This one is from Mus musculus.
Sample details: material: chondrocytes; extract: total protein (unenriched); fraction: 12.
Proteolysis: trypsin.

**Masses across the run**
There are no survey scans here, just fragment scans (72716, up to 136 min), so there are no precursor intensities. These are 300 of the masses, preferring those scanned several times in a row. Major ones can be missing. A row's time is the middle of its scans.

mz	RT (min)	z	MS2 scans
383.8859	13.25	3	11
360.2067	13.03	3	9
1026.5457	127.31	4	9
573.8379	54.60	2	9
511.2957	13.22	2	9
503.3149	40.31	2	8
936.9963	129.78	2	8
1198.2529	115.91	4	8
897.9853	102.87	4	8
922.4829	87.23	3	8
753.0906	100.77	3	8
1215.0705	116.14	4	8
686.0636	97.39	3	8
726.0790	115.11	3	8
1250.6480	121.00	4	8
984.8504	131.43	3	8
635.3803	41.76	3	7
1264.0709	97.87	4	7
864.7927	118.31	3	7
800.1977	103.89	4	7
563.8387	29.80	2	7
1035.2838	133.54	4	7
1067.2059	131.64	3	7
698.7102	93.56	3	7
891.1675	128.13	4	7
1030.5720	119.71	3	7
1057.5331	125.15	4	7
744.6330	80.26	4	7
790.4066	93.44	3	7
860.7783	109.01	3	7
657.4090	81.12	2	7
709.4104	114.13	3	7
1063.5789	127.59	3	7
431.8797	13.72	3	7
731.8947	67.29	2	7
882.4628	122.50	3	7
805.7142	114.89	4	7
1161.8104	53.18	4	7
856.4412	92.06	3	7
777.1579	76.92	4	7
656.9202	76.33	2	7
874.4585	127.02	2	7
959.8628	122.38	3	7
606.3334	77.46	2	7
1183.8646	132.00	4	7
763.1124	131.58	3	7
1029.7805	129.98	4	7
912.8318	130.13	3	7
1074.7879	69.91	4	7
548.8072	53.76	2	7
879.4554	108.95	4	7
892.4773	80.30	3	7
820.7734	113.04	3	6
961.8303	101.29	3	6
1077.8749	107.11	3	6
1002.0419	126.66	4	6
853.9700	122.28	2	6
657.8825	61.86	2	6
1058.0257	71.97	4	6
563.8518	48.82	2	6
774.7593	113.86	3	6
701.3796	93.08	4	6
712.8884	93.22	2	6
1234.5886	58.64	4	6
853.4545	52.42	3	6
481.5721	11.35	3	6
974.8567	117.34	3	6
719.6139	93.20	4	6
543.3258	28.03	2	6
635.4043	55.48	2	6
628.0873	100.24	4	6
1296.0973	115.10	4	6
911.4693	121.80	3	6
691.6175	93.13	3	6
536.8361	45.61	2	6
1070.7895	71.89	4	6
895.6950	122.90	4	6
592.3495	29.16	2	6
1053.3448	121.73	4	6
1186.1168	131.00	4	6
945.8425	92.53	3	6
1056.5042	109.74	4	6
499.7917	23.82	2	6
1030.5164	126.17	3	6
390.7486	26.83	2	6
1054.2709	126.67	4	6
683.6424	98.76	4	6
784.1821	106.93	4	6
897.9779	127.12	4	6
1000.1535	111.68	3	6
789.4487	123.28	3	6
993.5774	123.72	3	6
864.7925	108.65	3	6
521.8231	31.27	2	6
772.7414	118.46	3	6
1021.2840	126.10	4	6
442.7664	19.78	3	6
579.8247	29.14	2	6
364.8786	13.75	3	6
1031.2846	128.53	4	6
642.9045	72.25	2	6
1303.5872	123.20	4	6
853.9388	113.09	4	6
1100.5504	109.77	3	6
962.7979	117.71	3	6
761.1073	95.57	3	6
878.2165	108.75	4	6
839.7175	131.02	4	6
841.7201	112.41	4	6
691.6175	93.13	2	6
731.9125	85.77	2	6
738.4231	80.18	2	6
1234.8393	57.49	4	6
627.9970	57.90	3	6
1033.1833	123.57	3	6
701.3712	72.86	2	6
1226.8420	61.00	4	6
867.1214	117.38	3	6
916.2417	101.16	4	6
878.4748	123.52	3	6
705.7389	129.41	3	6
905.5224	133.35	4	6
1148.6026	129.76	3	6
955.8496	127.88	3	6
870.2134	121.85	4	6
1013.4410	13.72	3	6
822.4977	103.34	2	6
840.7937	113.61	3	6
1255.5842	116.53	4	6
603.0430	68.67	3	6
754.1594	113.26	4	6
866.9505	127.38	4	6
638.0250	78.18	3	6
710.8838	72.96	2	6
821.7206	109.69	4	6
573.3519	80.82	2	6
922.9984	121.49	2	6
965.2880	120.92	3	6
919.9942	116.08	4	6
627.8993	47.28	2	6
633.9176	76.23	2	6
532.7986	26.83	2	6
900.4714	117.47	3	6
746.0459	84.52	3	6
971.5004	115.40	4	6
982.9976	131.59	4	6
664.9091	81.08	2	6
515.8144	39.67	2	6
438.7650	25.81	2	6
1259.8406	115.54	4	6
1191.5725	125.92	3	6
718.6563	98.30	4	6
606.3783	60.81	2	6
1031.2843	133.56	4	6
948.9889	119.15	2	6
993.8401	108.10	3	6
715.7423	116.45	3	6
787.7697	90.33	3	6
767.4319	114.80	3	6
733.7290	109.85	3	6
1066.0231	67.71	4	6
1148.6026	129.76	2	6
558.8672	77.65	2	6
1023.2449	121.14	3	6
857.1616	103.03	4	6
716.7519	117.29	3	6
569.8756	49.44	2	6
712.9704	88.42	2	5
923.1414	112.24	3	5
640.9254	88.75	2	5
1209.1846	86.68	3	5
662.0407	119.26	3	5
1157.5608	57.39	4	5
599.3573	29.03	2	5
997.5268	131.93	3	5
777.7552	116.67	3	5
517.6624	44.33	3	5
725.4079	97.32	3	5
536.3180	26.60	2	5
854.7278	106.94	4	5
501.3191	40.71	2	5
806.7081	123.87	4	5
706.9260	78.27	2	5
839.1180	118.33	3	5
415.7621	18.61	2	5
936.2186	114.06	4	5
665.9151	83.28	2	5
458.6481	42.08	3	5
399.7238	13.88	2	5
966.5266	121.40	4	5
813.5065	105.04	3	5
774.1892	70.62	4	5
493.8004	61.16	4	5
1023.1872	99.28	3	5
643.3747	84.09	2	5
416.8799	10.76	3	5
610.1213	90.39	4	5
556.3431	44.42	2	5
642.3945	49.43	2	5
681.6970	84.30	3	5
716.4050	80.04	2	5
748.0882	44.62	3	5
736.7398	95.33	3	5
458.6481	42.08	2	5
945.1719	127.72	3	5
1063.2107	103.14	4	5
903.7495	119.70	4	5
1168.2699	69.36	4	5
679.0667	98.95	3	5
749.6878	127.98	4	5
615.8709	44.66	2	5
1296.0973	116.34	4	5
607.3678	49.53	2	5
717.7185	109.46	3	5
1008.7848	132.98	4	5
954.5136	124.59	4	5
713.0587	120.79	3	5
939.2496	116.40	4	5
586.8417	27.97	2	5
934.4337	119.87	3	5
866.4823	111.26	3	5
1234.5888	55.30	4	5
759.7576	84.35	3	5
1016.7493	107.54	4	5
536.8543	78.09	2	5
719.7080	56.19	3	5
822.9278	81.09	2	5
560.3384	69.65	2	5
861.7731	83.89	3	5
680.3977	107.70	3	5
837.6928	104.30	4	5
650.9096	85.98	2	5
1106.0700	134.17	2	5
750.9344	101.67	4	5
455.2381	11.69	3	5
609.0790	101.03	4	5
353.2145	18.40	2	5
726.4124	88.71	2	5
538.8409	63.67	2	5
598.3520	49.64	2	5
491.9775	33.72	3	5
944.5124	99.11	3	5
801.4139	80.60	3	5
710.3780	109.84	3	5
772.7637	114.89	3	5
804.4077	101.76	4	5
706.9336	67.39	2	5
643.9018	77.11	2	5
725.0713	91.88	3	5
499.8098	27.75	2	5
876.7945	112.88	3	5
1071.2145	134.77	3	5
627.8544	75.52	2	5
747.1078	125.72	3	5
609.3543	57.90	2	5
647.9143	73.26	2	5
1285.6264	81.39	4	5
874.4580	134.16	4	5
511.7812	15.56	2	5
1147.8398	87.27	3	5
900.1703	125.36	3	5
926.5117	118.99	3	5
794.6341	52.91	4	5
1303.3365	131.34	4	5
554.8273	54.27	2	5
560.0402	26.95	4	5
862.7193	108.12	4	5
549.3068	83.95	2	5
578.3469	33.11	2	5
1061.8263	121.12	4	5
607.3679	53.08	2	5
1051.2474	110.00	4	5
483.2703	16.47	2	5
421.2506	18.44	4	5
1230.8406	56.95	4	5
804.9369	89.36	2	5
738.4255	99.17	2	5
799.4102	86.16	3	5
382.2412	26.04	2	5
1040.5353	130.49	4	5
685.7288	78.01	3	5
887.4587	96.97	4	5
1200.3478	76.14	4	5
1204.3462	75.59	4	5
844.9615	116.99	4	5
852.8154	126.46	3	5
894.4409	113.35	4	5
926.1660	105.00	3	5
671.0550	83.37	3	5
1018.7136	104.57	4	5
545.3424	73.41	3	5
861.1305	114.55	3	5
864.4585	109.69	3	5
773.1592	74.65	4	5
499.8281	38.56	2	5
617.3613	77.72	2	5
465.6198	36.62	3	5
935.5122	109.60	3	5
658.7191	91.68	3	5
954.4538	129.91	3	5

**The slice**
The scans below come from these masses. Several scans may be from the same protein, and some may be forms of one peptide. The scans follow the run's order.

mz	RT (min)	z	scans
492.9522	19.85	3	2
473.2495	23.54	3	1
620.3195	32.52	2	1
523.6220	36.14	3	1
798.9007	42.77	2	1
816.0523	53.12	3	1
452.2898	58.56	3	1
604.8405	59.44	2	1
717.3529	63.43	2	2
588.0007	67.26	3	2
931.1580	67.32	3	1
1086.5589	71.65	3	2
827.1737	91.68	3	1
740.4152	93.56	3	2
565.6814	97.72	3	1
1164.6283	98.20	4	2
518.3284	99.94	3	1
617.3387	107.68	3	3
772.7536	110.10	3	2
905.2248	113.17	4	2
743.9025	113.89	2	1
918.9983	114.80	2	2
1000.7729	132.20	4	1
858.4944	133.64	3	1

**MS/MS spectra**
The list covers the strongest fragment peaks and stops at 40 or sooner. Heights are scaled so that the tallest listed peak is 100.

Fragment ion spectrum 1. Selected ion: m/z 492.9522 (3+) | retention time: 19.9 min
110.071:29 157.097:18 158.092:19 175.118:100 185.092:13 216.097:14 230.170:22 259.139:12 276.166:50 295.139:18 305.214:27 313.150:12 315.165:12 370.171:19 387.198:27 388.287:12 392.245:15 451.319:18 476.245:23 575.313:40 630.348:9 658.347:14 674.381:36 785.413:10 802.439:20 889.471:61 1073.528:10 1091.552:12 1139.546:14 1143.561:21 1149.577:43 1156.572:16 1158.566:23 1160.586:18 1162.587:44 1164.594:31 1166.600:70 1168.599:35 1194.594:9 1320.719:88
Proposed sequence: (tmtpro)-SHEK(tmtpro)PDR
ID confidence: 0.95
Source protein: Polyglutamine-binding protein 1 (Pqbp1, Q91VJ5)
Explained peaks: imm. H at 110.071, y1-NH3 at 158.092, y1 at 175.118, intact tag at 305.214, y3-NH3 at 370.171, y3 at 387.198, b1 at 392.245, a3 at 630.348, b3 at 658.347

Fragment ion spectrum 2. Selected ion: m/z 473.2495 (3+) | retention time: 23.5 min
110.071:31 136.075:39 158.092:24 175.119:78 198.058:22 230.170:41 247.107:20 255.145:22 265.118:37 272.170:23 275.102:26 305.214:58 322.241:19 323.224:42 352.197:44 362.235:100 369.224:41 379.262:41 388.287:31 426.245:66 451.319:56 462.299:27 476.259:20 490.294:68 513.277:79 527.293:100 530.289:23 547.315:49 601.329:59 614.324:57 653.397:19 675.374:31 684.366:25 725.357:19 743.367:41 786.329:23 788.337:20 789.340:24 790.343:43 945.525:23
Proposed sequence: (tmtpro)-GQGQETSGPPR
ID confidence: 0.99
Source protein: Beta-1,4-galactosyltransferase 7 (B4galt7, Q8R087)
Explained peaks: y1-NH3 at 158.092, y1 at 175.119, y2-NH3 at 255.145, y2 at 272.170, intact tag at 305.214, y3-NH3 at 352.197, b1 at 362.235, y3 at 369.224, y4 at 426.245, a2 at 462.299, b2 at 490.294, y5 at 513.277, b3-NH3 at 530.289, b3 at 547.315, y6 at 614.324, b4 at 675.374, y7-H2O at 725.357, y7 at 743.367

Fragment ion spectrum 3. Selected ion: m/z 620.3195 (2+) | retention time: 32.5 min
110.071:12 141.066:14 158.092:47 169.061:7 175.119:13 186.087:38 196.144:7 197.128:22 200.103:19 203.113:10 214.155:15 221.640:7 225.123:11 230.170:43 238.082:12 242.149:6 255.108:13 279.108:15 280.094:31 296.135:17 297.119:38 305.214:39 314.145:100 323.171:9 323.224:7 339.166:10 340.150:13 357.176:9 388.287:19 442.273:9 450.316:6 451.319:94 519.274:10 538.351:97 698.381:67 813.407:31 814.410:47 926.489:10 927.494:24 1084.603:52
Proposed sequence: NAQLDC(cam)SK(tmtpro)
ID confidence: 0.99
Source protein: Methionine adenosyltransferase 2 subunit beta (Mat2b, Q99LB6)
Explained peaks: a2 at 158.092, b2-NH3 at 169.061, b2 at 186.087, internal-AQ at 200.103, internal-QL-CO at 214.155, internal-QL at 242.149, b3-H2O at 296.135, b3-NH3 at 297.119, intact tag at 305.214, b3 at 314.145, internal-QLD at 357.176, y1 at 451.319, y2 at 538.351, y3 at 698.381, y4 at 813.407, y5 at 926.489

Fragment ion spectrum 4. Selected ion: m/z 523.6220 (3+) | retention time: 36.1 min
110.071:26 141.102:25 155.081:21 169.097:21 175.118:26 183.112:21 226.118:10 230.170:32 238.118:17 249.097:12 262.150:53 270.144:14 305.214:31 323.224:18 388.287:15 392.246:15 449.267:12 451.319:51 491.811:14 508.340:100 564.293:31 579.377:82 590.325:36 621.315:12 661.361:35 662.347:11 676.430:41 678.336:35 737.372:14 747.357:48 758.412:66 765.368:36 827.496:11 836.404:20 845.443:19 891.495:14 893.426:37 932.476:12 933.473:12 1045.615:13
Proposed sequence: (tmtpro)-SGDGGSAGPAGK(tmtpro)
ID confidence: 0.99
Source protein: Protein CDV3 (Cdv3, Q4VAA2)
Explained peaks: internal-PA-CO at 141.102, internal-GP at 155.081, internal-PA at 169.097, internal-AGP at 226.118, intact tag at 305.214, b1 at 392.246, b2 at 449.267, y1 at 451.319, y2 at 508.340, b3 at 564.293, y3 at 579.377, b4 at 621.315, y4 at 676.430, b5 at 678.336, a6 at 737.372, b6-H2O at 747.357, b6 at 765.368, b7 at 836.404, b8 at 893.426

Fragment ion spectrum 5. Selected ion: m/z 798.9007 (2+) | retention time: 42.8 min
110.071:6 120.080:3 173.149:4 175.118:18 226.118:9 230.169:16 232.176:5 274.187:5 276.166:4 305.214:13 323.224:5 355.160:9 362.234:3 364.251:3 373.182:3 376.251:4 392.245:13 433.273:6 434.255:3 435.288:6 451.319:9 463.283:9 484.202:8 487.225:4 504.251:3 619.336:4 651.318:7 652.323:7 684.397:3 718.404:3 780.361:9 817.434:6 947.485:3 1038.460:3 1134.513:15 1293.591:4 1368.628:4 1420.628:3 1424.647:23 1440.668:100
Proposed sequence: (tmtpro)-SAPQEEFNNTR
ID confidence: 0.99
Source protein: Rho guanine nucleotide exchange factor 5 (Arhgef5, E9Q7D5)
Explained peaks: imm. F at 120.080, y1 at 175.118, y2 at 276.166, intact tag at 305.214, internal-PQE at 355.160, a1 at 364.251, y3-NH3 at 373.182, b1 at 392.245, a2 at 435.288, b2 at 463.283, internal-PQEE at 484.202, y4-NH3 at 487.225, y4 at 504.251, y5 at 651.318, y6 at 780.361, b5 at 817.434, y9 at 1134.513

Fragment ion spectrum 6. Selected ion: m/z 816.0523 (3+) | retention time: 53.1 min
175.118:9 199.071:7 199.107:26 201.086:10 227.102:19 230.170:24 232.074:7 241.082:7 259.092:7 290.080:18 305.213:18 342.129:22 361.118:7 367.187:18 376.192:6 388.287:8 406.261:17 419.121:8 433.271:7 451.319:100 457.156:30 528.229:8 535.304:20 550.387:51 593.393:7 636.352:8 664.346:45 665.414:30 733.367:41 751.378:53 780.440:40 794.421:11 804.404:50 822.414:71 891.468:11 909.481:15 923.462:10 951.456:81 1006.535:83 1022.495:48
Proposed sequence: (tmtpro)-TEESAEAC(cam)EEPEDDVK(tmtpro)
ID confidence: 0.99
Source protein: ATP-dependent RNA helicase DDX18 (Ddx18, Q8K363)
Explained peaks: internal-EP-CO at 199.107, internal-AE at 201.086, internal-EP at 227.102, internal-AC(cam) at 232.074, internal-EE-H2O at 241.082, internal-EE at 259.092, internal-C(cam)E at 290.080, intact tag at 305.213, internal-PED at 342.129, internal-EAC(cam) at 361.118, b1 at 406.261, internal-C(cam)EE at 419.121, y1 at 451.319, internal-PEDD at 457.156, b2 at 535.304, y2 at 550.387, a3 at 636.352, b3 at 664.346, y3 at 665.414, b4-H2O at 733.367, b4 at 751.378, y4 at 780.440, a5 at 794.421, b5-H2O at 804.404, b5 at 822.414, y5-H2O at 891.468, y5 at 909.481, a6 at 923.462, b6 at 951.456, y6 at 1006.535, b7 at 1022.495

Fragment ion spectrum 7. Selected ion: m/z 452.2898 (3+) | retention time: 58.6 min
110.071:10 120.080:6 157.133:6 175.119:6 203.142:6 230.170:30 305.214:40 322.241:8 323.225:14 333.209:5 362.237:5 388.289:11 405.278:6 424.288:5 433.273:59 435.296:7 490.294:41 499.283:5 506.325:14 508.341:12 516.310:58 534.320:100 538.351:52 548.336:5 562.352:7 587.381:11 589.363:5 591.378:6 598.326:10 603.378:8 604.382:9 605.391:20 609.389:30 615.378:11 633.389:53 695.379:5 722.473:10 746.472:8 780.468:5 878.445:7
Proposed sequence: (tmtpro)-QTVLASK(tmtpro)
ID confidence: 0.95
Source protein: Eukaryotic translation initiation factor 3 subunit C (Eif3c, Q8R1B4)
Explained peaks: intact tag at 305.214, a1 at 405.278, b1 at 433.273, a2 at 506.325, b2-H2O at 516.310, b2 at 534.320, y2 at 538.351, y3-H2O at 591.378, a3 at 605.391, y3 at 609.389, b3-H2O at 615.378, b3 at 633.389, y4 at 722.473, b4 at 746.472

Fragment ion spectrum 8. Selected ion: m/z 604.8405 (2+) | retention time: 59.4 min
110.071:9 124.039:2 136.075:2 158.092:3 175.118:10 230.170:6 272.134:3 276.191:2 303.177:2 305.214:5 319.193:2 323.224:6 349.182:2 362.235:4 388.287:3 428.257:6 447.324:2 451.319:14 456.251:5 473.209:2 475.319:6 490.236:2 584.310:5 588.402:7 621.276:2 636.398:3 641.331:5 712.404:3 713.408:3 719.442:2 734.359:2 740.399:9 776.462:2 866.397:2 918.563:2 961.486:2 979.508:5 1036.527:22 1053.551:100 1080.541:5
Proposed sequence: (tmtpro)-GLIMGGSNR
ID confidence: 0.99
Source protein: ATP-dependent RNA helicase DDX18 (Ddx18, Q8K363)
Explained peaks: y1-NH3 at 158.092, y1 at 175.118, y2-NH3 at 272.134, intact tag at 305.214, b1 at 362.235, a2 at 447.324, y5-NH3 at 473.209, b2 at 475.319, y5 at 490.236, b3 at 588.402, y6 at 621.276, b4 at 719.442, y7 at 734.359, b5 at 776.462

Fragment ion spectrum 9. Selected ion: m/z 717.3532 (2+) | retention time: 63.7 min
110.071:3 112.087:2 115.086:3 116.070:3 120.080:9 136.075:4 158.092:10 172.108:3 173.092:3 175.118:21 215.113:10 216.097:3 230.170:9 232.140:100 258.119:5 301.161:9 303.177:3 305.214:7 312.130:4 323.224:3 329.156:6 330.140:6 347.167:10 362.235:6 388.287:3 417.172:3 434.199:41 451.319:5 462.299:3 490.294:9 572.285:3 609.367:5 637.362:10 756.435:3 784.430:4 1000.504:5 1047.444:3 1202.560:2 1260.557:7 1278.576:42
Proposed sequence: (tmtpro)-GQFFTDSN(deam)GR
ID confidence: 0.99
Source protein: Lysosomal alpha-mannosidase (Man2b1, O09159)
Explained peaks: imm. R-NH3 at 112.087, imm. F at 120.080, y1-NH3 at 158.092, y1 at 175.118, y2-NH3 at 215.113, y2 at 232.140, intact tag at 305.214, y3-H2O at 329.156, y3-NH3 at 330.140, y3 at 347.167, b1 at 362.235, y4-NH3 at 417.172, y4 at 434.199, a2 at 462.299, b2 at 490.294, a3 at 609.367, b3 at 637.362, a4 at 756.435, b4 at 784.430, b6 at 1000.504, b8 at 1202.560

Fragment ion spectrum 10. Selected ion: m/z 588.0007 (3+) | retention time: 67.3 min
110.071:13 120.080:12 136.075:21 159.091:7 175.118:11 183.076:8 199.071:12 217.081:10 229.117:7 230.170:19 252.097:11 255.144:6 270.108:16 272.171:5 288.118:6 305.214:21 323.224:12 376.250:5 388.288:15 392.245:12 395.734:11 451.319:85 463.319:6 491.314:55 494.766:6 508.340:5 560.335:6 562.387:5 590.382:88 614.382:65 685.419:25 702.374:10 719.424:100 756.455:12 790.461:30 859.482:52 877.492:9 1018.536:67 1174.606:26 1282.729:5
Proposed sequence: (tmtpro)-SVVEASEAAYK(tmtpro)
ID confidence: 0.99
Source protein: 14-3-3 protein eta (Ywhah, P68510)
Explained peaks: imm. Y at 136.075, internal-SE-H2O at 199.071, internal-SE at 217.081, internal-VE at 229.117, internal-EAS-H2O at 270.108, internal-EAS at 288.118, intact tag at 305.214, b1 at 392.245, y1 at 451.319, a2 at 463.319, b2 at 491.314, a3 at 562.387, b3 at 590.382, y2 at 614.382, y3 at 685.419, b4 at 719.424, y4 at 756.455, b5 at 790.461, b6-H2O at 859.482, b6 at 877.492

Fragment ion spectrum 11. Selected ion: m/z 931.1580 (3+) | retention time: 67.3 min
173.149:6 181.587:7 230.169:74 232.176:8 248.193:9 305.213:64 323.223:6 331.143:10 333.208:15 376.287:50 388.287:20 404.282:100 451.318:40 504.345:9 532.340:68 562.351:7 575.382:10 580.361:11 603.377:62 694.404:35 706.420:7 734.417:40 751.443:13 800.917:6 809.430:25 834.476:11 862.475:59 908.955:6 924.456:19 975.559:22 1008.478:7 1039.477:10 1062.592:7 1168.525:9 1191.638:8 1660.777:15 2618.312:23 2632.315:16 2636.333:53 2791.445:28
Proposed sequence: (tmtpro)-VQAMQISEK(tmtpro)EDDDNEK(tmtpro)
ID confidence: 0.99
Source protein: Protein CDV3 (Cdv3, Q4VAA2)
Explained peaks: intact tag at 305.213, internal-QAM at 331.143, a1 at 376.287, b1 at 404.282, y1 at 451.318, a2 at 504.345, b2 at 532.340, y2-H2O at 562.351, a3 at 575.382, y2 at 580.361, b3 at 603.377, y3 at 694.404, a4 at 706.420, b4 at 734.417, y8++ at 800.917, y4 at 809.430, a5 at 834.476, b5 at 862.475, y10++ at 908.955, y5 at 924.456, b6 at 975.559, y6 at 1039.477, b7 at 1062.592, y7 at 1168.525, b8 at 1191.638, parent at 2791.445

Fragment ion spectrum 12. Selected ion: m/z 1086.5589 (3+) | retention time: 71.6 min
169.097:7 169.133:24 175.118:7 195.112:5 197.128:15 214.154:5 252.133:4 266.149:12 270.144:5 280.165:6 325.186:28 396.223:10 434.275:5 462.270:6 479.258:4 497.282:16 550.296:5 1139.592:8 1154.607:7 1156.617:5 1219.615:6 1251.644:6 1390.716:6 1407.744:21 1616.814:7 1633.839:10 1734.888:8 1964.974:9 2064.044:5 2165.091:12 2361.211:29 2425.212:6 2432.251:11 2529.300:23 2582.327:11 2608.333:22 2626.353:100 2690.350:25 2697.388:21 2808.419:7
Proposed sequence: TAPVQAPPAPVTVTETPEPAM(ox)PSGVYRPPGAR
ID confidence: 0.20
Other candidates: TAPVQAPPAP(ox)VTVTETPEPAMPSGVYRPPGAR (prob. 0.10); TAPVQAPPAPVTVTETPEP(ox)AMPSGVYRPPGAR (prob. 0.10); TAPVQAPPAPVTVTETP(ox)EPAMPSGVYRPPGAR (prob. 0.10)
Source protein: Protein CDV3 (Cdv3, Q4VAA2), if the peptide is right
Explained peaks for the leading candidate: y1 at 175.118, b3-H2O at 252.133, b3 at 270.144, b5-H2O at 479.258, b6-H2O at 550.296, y11-NH3 at 1139.592, y11 at 1156.617, y14-CH4SO at 1407.744, y16-CH4SO at 1633.839, y17-CH4SO at 1734.888, y19-CH4SO at 1964.974, y20-CH4SO at 2064.044, y21-CH4SO at 2165.091, y23-CH4SO at 2361.211, y23 at 2425.212, y24-CH4SO at 2432.251, y25-CH4SO at 2529.300, y26-CH4SO at 2626.353, y26 at 2690.350, y27-CH4SO at 2697.388

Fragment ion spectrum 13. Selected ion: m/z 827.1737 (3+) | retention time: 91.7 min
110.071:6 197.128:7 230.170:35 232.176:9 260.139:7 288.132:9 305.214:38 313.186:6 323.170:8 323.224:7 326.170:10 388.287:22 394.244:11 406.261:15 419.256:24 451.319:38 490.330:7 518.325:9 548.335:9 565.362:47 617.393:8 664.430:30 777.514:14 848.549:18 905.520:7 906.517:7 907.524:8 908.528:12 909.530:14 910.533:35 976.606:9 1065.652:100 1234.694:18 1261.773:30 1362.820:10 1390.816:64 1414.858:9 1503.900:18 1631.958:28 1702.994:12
Proposed sequence: (tmtpro)-NVK(tmtpro)DPVEIQALVNK(tmtpro)
ID confidence: 0.99
Source protein: LYR motif-containing protein 4 (Lyrm4, Q8K215)
Explained peaks: internal-PV at 197.128, intact tag at 305.214, internal-IQA at 313.186, internal-PVE at 326.170, b1 at 419.256, y1 at 451.319, a2 at 490.330, b2 at 518.325, y2-NH3 at 548.335, y2 at 565.362, y3 at 664.430, y4 at 777.514, y5 at 848.549, y6 at 976.606, b4 at 1065.652, b6 at 1261.773, a7 at 1362.820, b7 at 1390.816, y10 at 1414.858, b8 at 1503.900, b9 at 1631.958, b10 at 1702.994

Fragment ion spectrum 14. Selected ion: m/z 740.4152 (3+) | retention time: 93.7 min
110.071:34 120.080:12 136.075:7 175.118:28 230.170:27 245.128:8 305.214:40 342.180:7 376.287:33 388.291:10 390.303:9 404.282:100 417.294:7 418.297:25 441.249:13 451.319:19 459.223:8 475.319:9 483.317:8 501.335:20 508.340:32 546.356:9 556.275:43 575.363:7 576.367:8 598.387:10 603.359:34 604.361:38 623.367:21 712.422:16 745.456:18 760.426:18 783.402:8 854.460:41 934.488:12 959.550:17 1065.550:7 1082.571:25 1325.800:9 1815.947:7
Proposed sequence: (tmtpro)-VPPFVDLNVSSHDGK(tmtpro)
ID confidence: 0.99
Source protein: ATP-dependent RNA helicase DDX18 (Ddx18, Q8K363)
Explained peaks: imm. H at 110.071, imm. F at 120.080, internal-PF at 245.128, intact tag at 305.214, internal-PPF at 342.180, a1 at 376.287, b1 at 404.282, internal-PPFV at 441.249, y1 at 451.319, internal-PFVD at 459.223, b2 at 501.335, y2 at 508.340, internal-PPFVD at 556.275, b3 at 598.387, y3 at 623.367, b4 at 745.456, y4 at 760.426, y6 at 934.488, b6 at 959.550, y14 at 1815.947

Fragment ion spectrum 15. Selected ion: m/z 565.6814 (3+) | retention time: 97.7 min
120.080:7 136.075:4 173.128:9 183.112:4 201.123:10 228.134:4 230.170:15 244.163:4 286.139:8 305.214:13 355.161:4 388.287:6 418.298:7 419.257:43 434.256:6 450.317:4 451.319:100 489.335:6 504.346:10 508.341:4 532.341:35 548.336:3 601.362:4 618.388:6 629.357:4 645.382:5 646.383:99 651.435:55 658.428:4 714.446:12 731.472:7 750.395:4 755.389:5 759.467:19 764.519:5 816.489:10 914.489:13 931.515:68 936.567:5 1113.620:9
Proposed sequence: (tmtpro)-NINIGDISIK(tmtpro)
ID confidence: 0.99
Source protein: AP-3 complex subunit sigma-1 (Ap3s1, Q9DCR2)
Explained peaks: internal-IS-CO at 173.128, internal-IS-H2O at 183.112, internal-IS at 201.123, internal-IN at 228.134, internal-IGD at 286.139, intact tag at 305.214, b1 at 419.257, y1 at 451.319, a2 at 504.346, b2 at 532.341, a3 at 618.388, b3-NH3 at 629.357, b3 at 646.383, y3 at 651.435, a4 at 731.472, b4 at 759.467, y4 at 764.519, b5 at 816.489, b6-NH3 at 914.489, b6 at 931.515, y6 at 936.567, b8-H2O at 1113.620

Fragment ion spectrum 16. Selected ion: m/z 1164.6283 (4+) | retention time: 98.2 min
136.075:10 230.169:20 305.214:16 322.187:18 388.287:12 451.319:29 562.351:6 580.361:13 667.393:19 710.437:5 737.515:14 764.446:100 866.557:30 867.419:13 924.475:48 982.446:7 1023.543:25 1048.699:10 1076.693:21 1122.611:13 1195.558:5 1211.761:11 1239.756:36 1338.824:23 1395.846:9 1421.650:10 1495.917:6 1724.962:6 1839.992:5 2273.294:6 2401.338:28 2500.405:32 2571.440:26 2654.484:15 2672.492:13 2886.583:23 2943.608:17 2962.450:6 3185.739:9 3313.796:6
Proposed sequence: (tmtpro)-K(tmtpro)EPLYVGVDDDK(tmtpro)EVATVDGLEQGYVVC(cam)PSEK(tmtpro)
ID confidence: 0.99
Source protein: ATP-dependent RNA helicase DDX18 (Ddx18, Q8K363)
Explained peaks: imm. Y at 136.075, intact tag at 305.214, y1 at 451.319, y2-H2O at 562.351, y2 at 580.361, y3 at 667.393, b1 at 737.515, y4 at 764.446, b2 at 866.557, y5 at 924.475, y6 at 1023.543, a4 at 1048.699, b4 at 1076.693, y7 at 1122.611, a5 at 1211.761, b5 at 1239.756, b6 at 1338.824, b7 at 1395.846, b10 at 1724.962, b11 at 1839.992, b13 at 2401.338, b14 at 2500.405, b15 at 2571.440, b16-H2O at 2654.484, b16 at 2672.492, b18 at 2886.583, b19 at 2943.608, b21 at 3185.739, b22 at 3313.796

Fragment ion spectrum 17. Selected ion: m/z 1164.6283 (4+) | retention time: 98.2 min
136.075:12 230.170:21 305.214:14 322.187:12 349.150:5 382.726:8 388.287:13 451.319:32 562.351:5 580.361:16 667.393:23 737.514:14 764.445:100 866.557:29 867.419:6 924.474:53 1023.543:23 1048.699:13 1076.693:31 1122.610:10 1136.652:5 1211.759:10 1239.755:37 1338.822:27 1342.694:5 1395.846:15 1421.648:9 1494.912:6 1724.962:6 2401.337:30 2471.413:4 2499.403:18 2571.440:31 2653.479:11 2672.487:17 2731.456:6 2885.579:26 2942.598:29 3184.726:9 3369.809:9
Same precursor as scan 16 and at about the same time. Recurring here: scan 16's b16, y1, y2, y3, y4, y5, y6 and y7.
Proposed sequence: (tmtpro)-K(tmtpro)EPLYVGVDDDK(tmtpro)EVATVDGLEQGYVVC(cam)PSEK(tmtpro)
ID confidence: 0.99
Source protein: ATP-dependent RNA helicase DDX18 (Ddx18, Q8K363)
Explained peaks: imm. Y at 136.075, intact tag at 305.214, internal-QGY at 349.150, y4++ at 382.726, y1 at 451.319, y2-H2O at 562.351, y2 at 580.361, y3 at 667.393, b1 at 737.514, y4 at 764.445, b2 at 866.557, y5 at 924.474, y6 at 1023.543, a4 at 1048.699, b4 at 1076.693, y7 at 1122.610, b12++ at 1136.652, a5 at 1211.759, b5 at 1239.755, b6 at 1338.822, y9 at 1342.694, b7 at 1395.846, b8 at 1494.912, b10 at 1724.962, b13 at 2401.337, b15 at 2571.440, b16 at 2672.487

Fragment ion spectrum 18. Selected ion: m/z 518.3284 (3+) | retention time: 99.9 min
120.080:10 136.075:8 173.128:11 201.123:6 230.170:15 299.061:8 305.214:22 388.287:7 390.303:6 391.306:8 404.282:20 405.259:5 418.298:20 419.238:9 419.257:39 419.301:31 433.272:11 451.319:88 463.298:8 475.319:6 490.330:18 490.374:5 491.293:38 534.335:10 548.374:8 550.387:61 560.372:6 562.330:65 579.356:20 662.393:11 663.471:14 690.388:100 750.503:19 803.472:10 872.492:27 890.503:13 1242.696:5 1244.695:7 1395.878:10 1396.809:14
Proposed sequence: (tmtpro)-WAQISLVK(tmtpro)
ID confidence: 0.99
Source protein: Lysosomal alpha-mannosidase (Man2b1, O09159)
Explained peaks: internal-IS-CO at 173.128, internal-IS at 201.123, intact tag at 305.214, y1 at 451.319, a1 at 463.298, b1 at 491.293, a2 at 534.335, y2 at 550.387, b2 at 562.330, a3 at 662.393, y3 at 663.471, b3 at 690.388, y4 at 750.503, b4 at 803.472, b5-H2O at 872.492, b5 at 890.503

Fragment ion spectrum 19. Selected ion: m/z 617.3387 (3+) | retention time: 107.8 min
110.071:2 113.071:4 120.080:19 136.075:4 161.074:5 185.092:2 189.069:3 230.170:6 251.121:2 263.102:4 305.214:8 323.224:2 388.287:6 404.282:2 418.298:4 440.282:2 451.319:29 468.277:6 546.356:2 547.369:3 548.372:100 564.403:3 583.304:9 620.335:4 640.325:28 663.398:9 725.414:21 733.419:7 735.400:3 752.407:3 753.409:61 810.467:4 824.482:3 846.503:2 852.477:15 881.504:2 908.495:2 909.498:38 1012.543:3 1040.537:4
Proposed sequence: (tmtpro)-YDGLVGMFDPK(tmtpro)
ID confidence: 0.99
Source protein: Histidine--tRNA ligase, cytoplasmic (Hars1, Q61035)
Explained peaks: imm. F at 120.080, imm. Y at 136.075, internal-GM-CO at 161.074, internal-GM at 189.069, internal-FD at 263.102, intact tag at 305.214, a1 at 440.282, y1 at 451.319, b1 at 468.277, y2 at 548.372, b2 at 583.304, b3 at 640.325, y3 at 663.398, a4 at 725.414, b4-H2O at 735.400, b4 at 753.409, y4 at 810.467, a5 at 824.482, b5 at 852.477, a6 at 881.504, b6 at 909.498, a7 at 1012.543, b7 at 1040.537

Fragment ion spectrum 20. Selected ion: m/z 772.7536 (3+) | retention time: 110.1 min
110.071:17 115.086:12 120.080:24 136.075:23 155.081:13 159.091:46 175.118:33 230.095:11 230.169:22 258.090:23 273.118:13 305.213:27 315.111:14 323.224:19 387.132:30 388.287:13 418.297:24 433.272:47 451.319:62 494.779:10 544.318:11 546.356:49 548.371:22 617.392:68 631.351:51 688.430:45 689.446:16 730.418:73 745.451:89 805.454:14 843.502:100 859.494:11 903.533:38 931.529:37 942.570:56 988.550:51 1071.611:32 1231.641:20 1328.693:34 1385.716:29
Proposed sequence: (tmtpro)-QLAAGWGPC(cam)EVLVSNALAR
ID confidence: 0.99
Source protein: Lysosomal alpha-mannosidase (Man2b1, O09159)
Explained peaks: internal-GP at 155.081, imm. W at 159.091, y1 at 175.118, internal-PC(cam)-CO at 230.095, internal-PC(cam) at 258.090, internal-SNA at 273.118, intact tag at 305.213, internal-GPC(cam) at 315.111, internal-PC(cam)E at 387.132, b1 at 433.272, y5 at 544.318, b2 at 546.356, b3 at 617.392, y6 at 631.351, b4 at 688.430, y7 at 730.418, b5 at 745.451, y8 at 843.502, a6 at 903.533, b6 at 931.529, y9 at 942.570, b7 at 988.550, y10 at 1071.611, y11 at 1231.641, y12 at 1328.693, y13 at 1385.716

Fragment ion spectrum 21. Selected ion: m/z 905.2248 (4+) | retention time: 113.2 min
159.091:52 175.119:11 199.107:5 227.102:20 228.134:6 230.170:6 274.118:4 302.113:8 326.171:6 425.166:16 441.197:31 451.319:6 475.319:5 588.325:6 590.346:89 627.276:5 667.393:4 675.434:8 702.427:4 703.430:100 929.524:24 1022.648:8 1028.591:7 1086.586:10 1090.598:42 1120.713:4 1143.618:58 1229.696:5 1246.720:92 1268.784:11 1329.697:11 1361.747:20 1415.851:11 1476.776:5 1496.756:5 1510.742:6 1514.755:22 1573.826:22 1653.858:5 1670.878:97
Proposed sequence: (tmtpro)-GLDIPEVDWIVQYDPPDDPK(tmtpro)EYIHR
ID confidence: 0.99
Source protein: ATP-dependent RNA helicase DDX18 (Ddx18, Q8K363)
Explained peaks: imm. W at 159.091, y1 at 175.119, internal-PE-CO at 199.107, internal-PE at 227.102, internal-VQ at 228.134, internal-DW-CO at 274.118, internal-DW at 302.113, internal-DIP at 326.171, internal-DPPD at 425.166, internal-PEVD at 441.197, b2 at 475.319, y4 at 588.325, b3 at 590.346, internal-PEVDW at 627.276, a4 at 675.434, b4 at 703.430, b6 at 929.524, b7 at 1028.591, b8 at 1143.618, y7-NH3 at 1229.696, y7 at 1246.720, b9 at 1329.697, y8 at 1361.747, y9 at 1476.776, y10 at 1573.826, b23++ at 1653.858, y11 at 1670.878

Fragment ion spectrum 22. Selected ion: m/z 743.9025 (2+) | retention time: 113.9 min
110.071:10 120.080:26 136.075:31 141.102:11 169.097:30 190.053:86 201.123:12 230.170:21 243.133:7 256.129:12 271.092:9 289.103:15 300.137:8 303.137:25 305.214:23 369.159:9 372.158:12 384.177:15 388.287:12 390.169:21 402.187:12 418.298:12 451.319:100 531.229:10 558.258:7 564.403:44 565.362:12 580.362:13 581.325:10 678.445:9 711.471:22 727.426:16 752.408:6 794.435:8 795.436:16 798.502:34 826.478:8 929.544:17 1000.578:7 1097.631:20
Proposed sequence: (ac)-M(ox)LSPAMSFLK(tmtpro)
ID confidence: 0.99
Source protein: Methylosome subunit pICln (Clns1a, Q923F1)
Explained peaks: imm. F at 120.080, internal-PA-CO at 141.102, internal-PA at 169.097, b1 at 190.053, internal-LS at 201.123, internal-SPA at 256.129, internal-PAM at 300.137, b2 at 303.137, intact tag at 305.214, b3-H2O at 372.158, b3 at 390.169, y1 at 451.319, b5 at 558.258, y2 at 564.403, y3 at 711.471, y4 at 798.502, y5 at 929.544, y6 at 1000.578, y7 at 1097.631

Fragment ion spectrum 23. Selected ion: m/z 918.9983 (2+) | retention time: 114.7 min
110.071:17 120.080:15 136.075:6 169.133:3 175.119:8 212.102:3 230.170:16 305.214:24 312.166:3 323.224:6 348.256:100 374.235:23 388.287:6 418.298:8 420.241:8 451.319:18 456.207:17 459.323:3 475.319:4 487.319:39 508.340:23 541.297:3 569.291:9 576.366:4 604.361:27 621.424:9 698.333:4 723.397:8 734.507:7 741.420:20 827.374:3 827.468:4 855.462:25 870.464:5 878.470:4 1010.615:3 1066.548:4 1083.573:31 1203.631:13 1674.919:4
Proposed sequence: (tmtpro)-C(triox)LEEFELLGK(tmtpro)
ID confidence: 0.90
Source protein: Eukaryotic translation initiation factor 3 subunit C (Eif3c, Q8R1B4)
Explained peaks: imm. F at 120.080, intact tag at 305.214, y1 at 451.319, b1 at 456.207, y2 at 508.340, a2 at 541.297, b2 at 569.291, y3 at 621.424, b3 at 698.333, y4 at 734.507, b4 at 827.374, y6 at 1010.615

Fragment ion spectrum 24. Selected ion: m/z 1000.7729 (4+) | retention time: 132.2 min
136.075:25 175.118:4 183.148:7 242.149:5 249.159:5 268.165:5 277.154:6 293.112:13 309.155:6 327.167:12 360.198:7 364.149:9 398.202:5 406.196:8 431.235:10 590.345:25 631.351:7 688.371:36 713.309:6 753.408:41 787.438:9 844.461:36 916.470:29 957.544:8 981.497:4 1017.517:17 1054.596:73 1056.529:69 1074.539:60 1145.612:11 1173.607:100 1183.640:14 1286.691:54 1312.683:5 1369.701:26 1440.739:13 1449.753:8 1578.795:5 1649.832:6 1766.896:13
Proposed sequence: (tmtpro)-GLDYYTGVIYEAVLLQMPTQAGEEPLGVGSIAAGGR
ID confidence: 0.99
Source protein: Histidine--tRNA ligase, cytoplasmic (Hars1, Q61035)
Explained peaks: imm. Y at 136.075, y1 at 175.118, internal-LQ at 242.149, internal-IY-CO at 249.159, internal-PLG at 268.165, internal-IY at 277.154, internal-YE at 293.112, internal-PTQ-H2O at 309.155, internal-PTQ at 327.167, y4 at 360.198, internal-YEA at 364.149, internal-PTQA at 398.202, internal-IYE at 406.196, y5 at 431.235, b3 at 590.345, y7 at 631.351, y8 at 688.371, b4 at 753.408, y9 at 787.438, y10 at 844.461, b5 at 916.470, y11 at 957.544, b6 at 1017.517, y12 at 1054.596, b7-H2O at 1056.529, b7 at 1074.539, a8 at 1145.612, b8 at 1173.607, y13 at 1183.640, b9 at 1286.691, y14 at 1312.683, y15 at 1369.701, y16 at 1440.739, b10 at 1449.753, b11 at 1578.795, b12 at 1649.832, y19 at 1766.896

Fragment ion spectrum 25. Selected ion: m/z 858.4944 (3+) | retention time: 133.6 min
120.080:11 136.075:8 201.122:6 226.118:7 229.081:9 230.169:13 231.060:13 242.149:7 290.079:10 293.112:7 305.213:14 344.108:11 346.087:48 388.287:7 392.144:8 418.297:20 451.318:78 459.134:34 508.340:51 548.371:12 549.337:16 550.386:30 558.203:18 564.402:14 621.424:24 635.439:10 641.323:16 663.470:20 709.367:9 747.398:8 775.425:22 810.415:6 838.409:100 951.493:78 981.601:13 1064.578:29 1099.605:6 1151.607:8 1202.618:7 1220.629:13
Proposed sequence: (tmtpro)-IMC(cam)EILSSLQIGNFLVK(tmtpro)
ID confidence: 0.99
Source protein: Histidine--tRNA ligase, cytoplasmic (Hars1, Q61035)
Explained peaks: imm. F at 120.080, internal-LS at 201.122, internal-LQ at 242.149, internal-C(cam)E at 290.079, intact tag at 305.213, b1 at 418.297, y1 at 451.318, b2 at 549.337, y2 at 550.386, y3 at 663.470, b3 at 709.367, a4 at 810.415, b4 at 838.409, b5 at 951.493, y6 at 981.601, b6 at 1064.578, b7 at 1151.607, b8-H2O at 1220.629

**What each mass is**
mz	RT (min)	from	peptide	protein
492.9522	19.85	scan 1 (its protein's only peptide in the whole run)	(tmtpro)-SHEK(tmtpro)PDR	Pqbp1 (rests on one peptide)
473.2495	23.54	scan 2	(tmtpro)-GQGQETSGPPR	B4galt7
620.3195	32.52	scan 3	NAQLDC(cam)SK(tmtpro)	Mat2b
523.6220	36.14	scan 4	(tmtpro)-SGDGGSAGPAGK(tmtpro)	Cdv3
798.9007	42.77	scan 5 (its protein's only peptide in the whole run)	(tmtpro)-SAPQEEFNNTR	Arhgef5 (rests on one peptide)
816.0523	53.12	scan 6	(tmtpro)-TEESAEAC(cam)EEPEDDVK(tmtpro)	Ddx18
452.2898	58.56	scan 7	(tmtpro)-QTVLASK(tmtpro)	Eif3c
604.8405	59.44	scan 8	(tmtpro)-GLIMGGSNR	Ddx18
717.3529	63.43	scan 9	(tmtpro)-GQFFTDSN(deam)GR	Man2b1
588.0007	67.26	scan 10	(tmtpro)-SVVEASEAAYK(tmtpro)	Ywhah
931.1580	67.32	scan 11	(tmtpro)-VQAMQISEK(tmtpro)EDDDNEK(tmtpro)	Cdv3
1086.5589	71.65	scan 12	TAPVQAPPAPVTVTETPEPAM(ox)PSGVYRPPGAR (only a guess)	Cdv3, if the peptide is right
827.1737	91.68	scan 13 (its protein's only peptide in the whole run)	(tmtpro)-NVK(tmtpro)DPVEIQALVNK(tmtpro)	Lyrm4 (rests on one peptide)
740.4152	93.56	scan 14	(tmtpro)-VPPFVDLNVSSHDGK(tmtpro)	Ddx18
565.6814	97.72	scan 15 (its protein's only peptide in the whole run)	(tmtpro)-NINIGDISIK(tmtpro)	Ap3s1 (rests on one peptide)
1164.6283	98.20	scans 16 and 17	(tmtpro)-K(tmtpro)EPLYVGVDDDK(tmtpro)EVATVDGLEQGYVVC(cam)PSEK(tmtpro)	Ddx18
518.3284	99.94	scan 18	(tmtpro)-WAQISLVK(tmtpro)	Man2b1
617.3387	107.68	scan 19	(tmtpro)-YDGLVGMFDPK(tmtpro)	Hars1
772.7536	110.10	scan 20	(tmtpro)-QLAAGWGPC(cam)EVLVSNALAR	Man2b1
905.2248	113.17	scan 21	(tmtpro)-GLDIPEVDWIVQYDPPDDPK(tmtpro)EYIHR	Ddx18
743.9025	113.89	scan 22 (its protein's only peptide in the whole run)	(ac)-M(ox)LSPAMSFLK(tmtpro)	Clns1a (rests on one peptide)
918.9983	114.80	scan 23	(tmtpro)-C(triox)LEEFELLGK(tmtpro)	Eif3c
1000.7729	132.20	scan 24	(tmtpro)-GLDYYTGVIYEAVLLQMPTQAGEEPLGVGSIAAGGR	Hars1
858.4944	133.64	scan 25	(tmtpro)-IMC(cam)EILSSLQIGNFLVK(tmtpro)	Hars1

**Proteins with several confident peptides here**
- Scans 4 and 11: 2 peptides of Protein CDV3 (Cdv3, Q4VAA2). These scans cover residues 90-101 and 125-140 of its 281 residues. Scan 12 may belong here too.
- Scans 6, 8, 14, 16, 17 and 21: 5 peptides of ATP-dependent RNA helicase DDX18 (Ddx18, Q8K363). These scans cover residues 131-146, 273-281, 371-401, 478-502 and 607-621 of its 660 residues.
- Scans 7 and 23: 2 peptides of Eukaryotic translation initiation factor 3 subunit C (Eif3c, Q8R1B4). These scans cover residues 79-88 and 247-253 of its 911 residues.
- Scans 9, 18 and 20: 3 peptides of Lysosomal alpha-mannosidase (Man2b1, O09159). These scans cover residues 464-482, 676-683 and 742-751 of its 1013 residues.
- Scans 19, 24 and 25: 3 peptides of Histidine--tRNA ligase, cytoplasmic (Hars1, Q61035). These scans cover residues 194-210 and 327-373 of its 509 residues.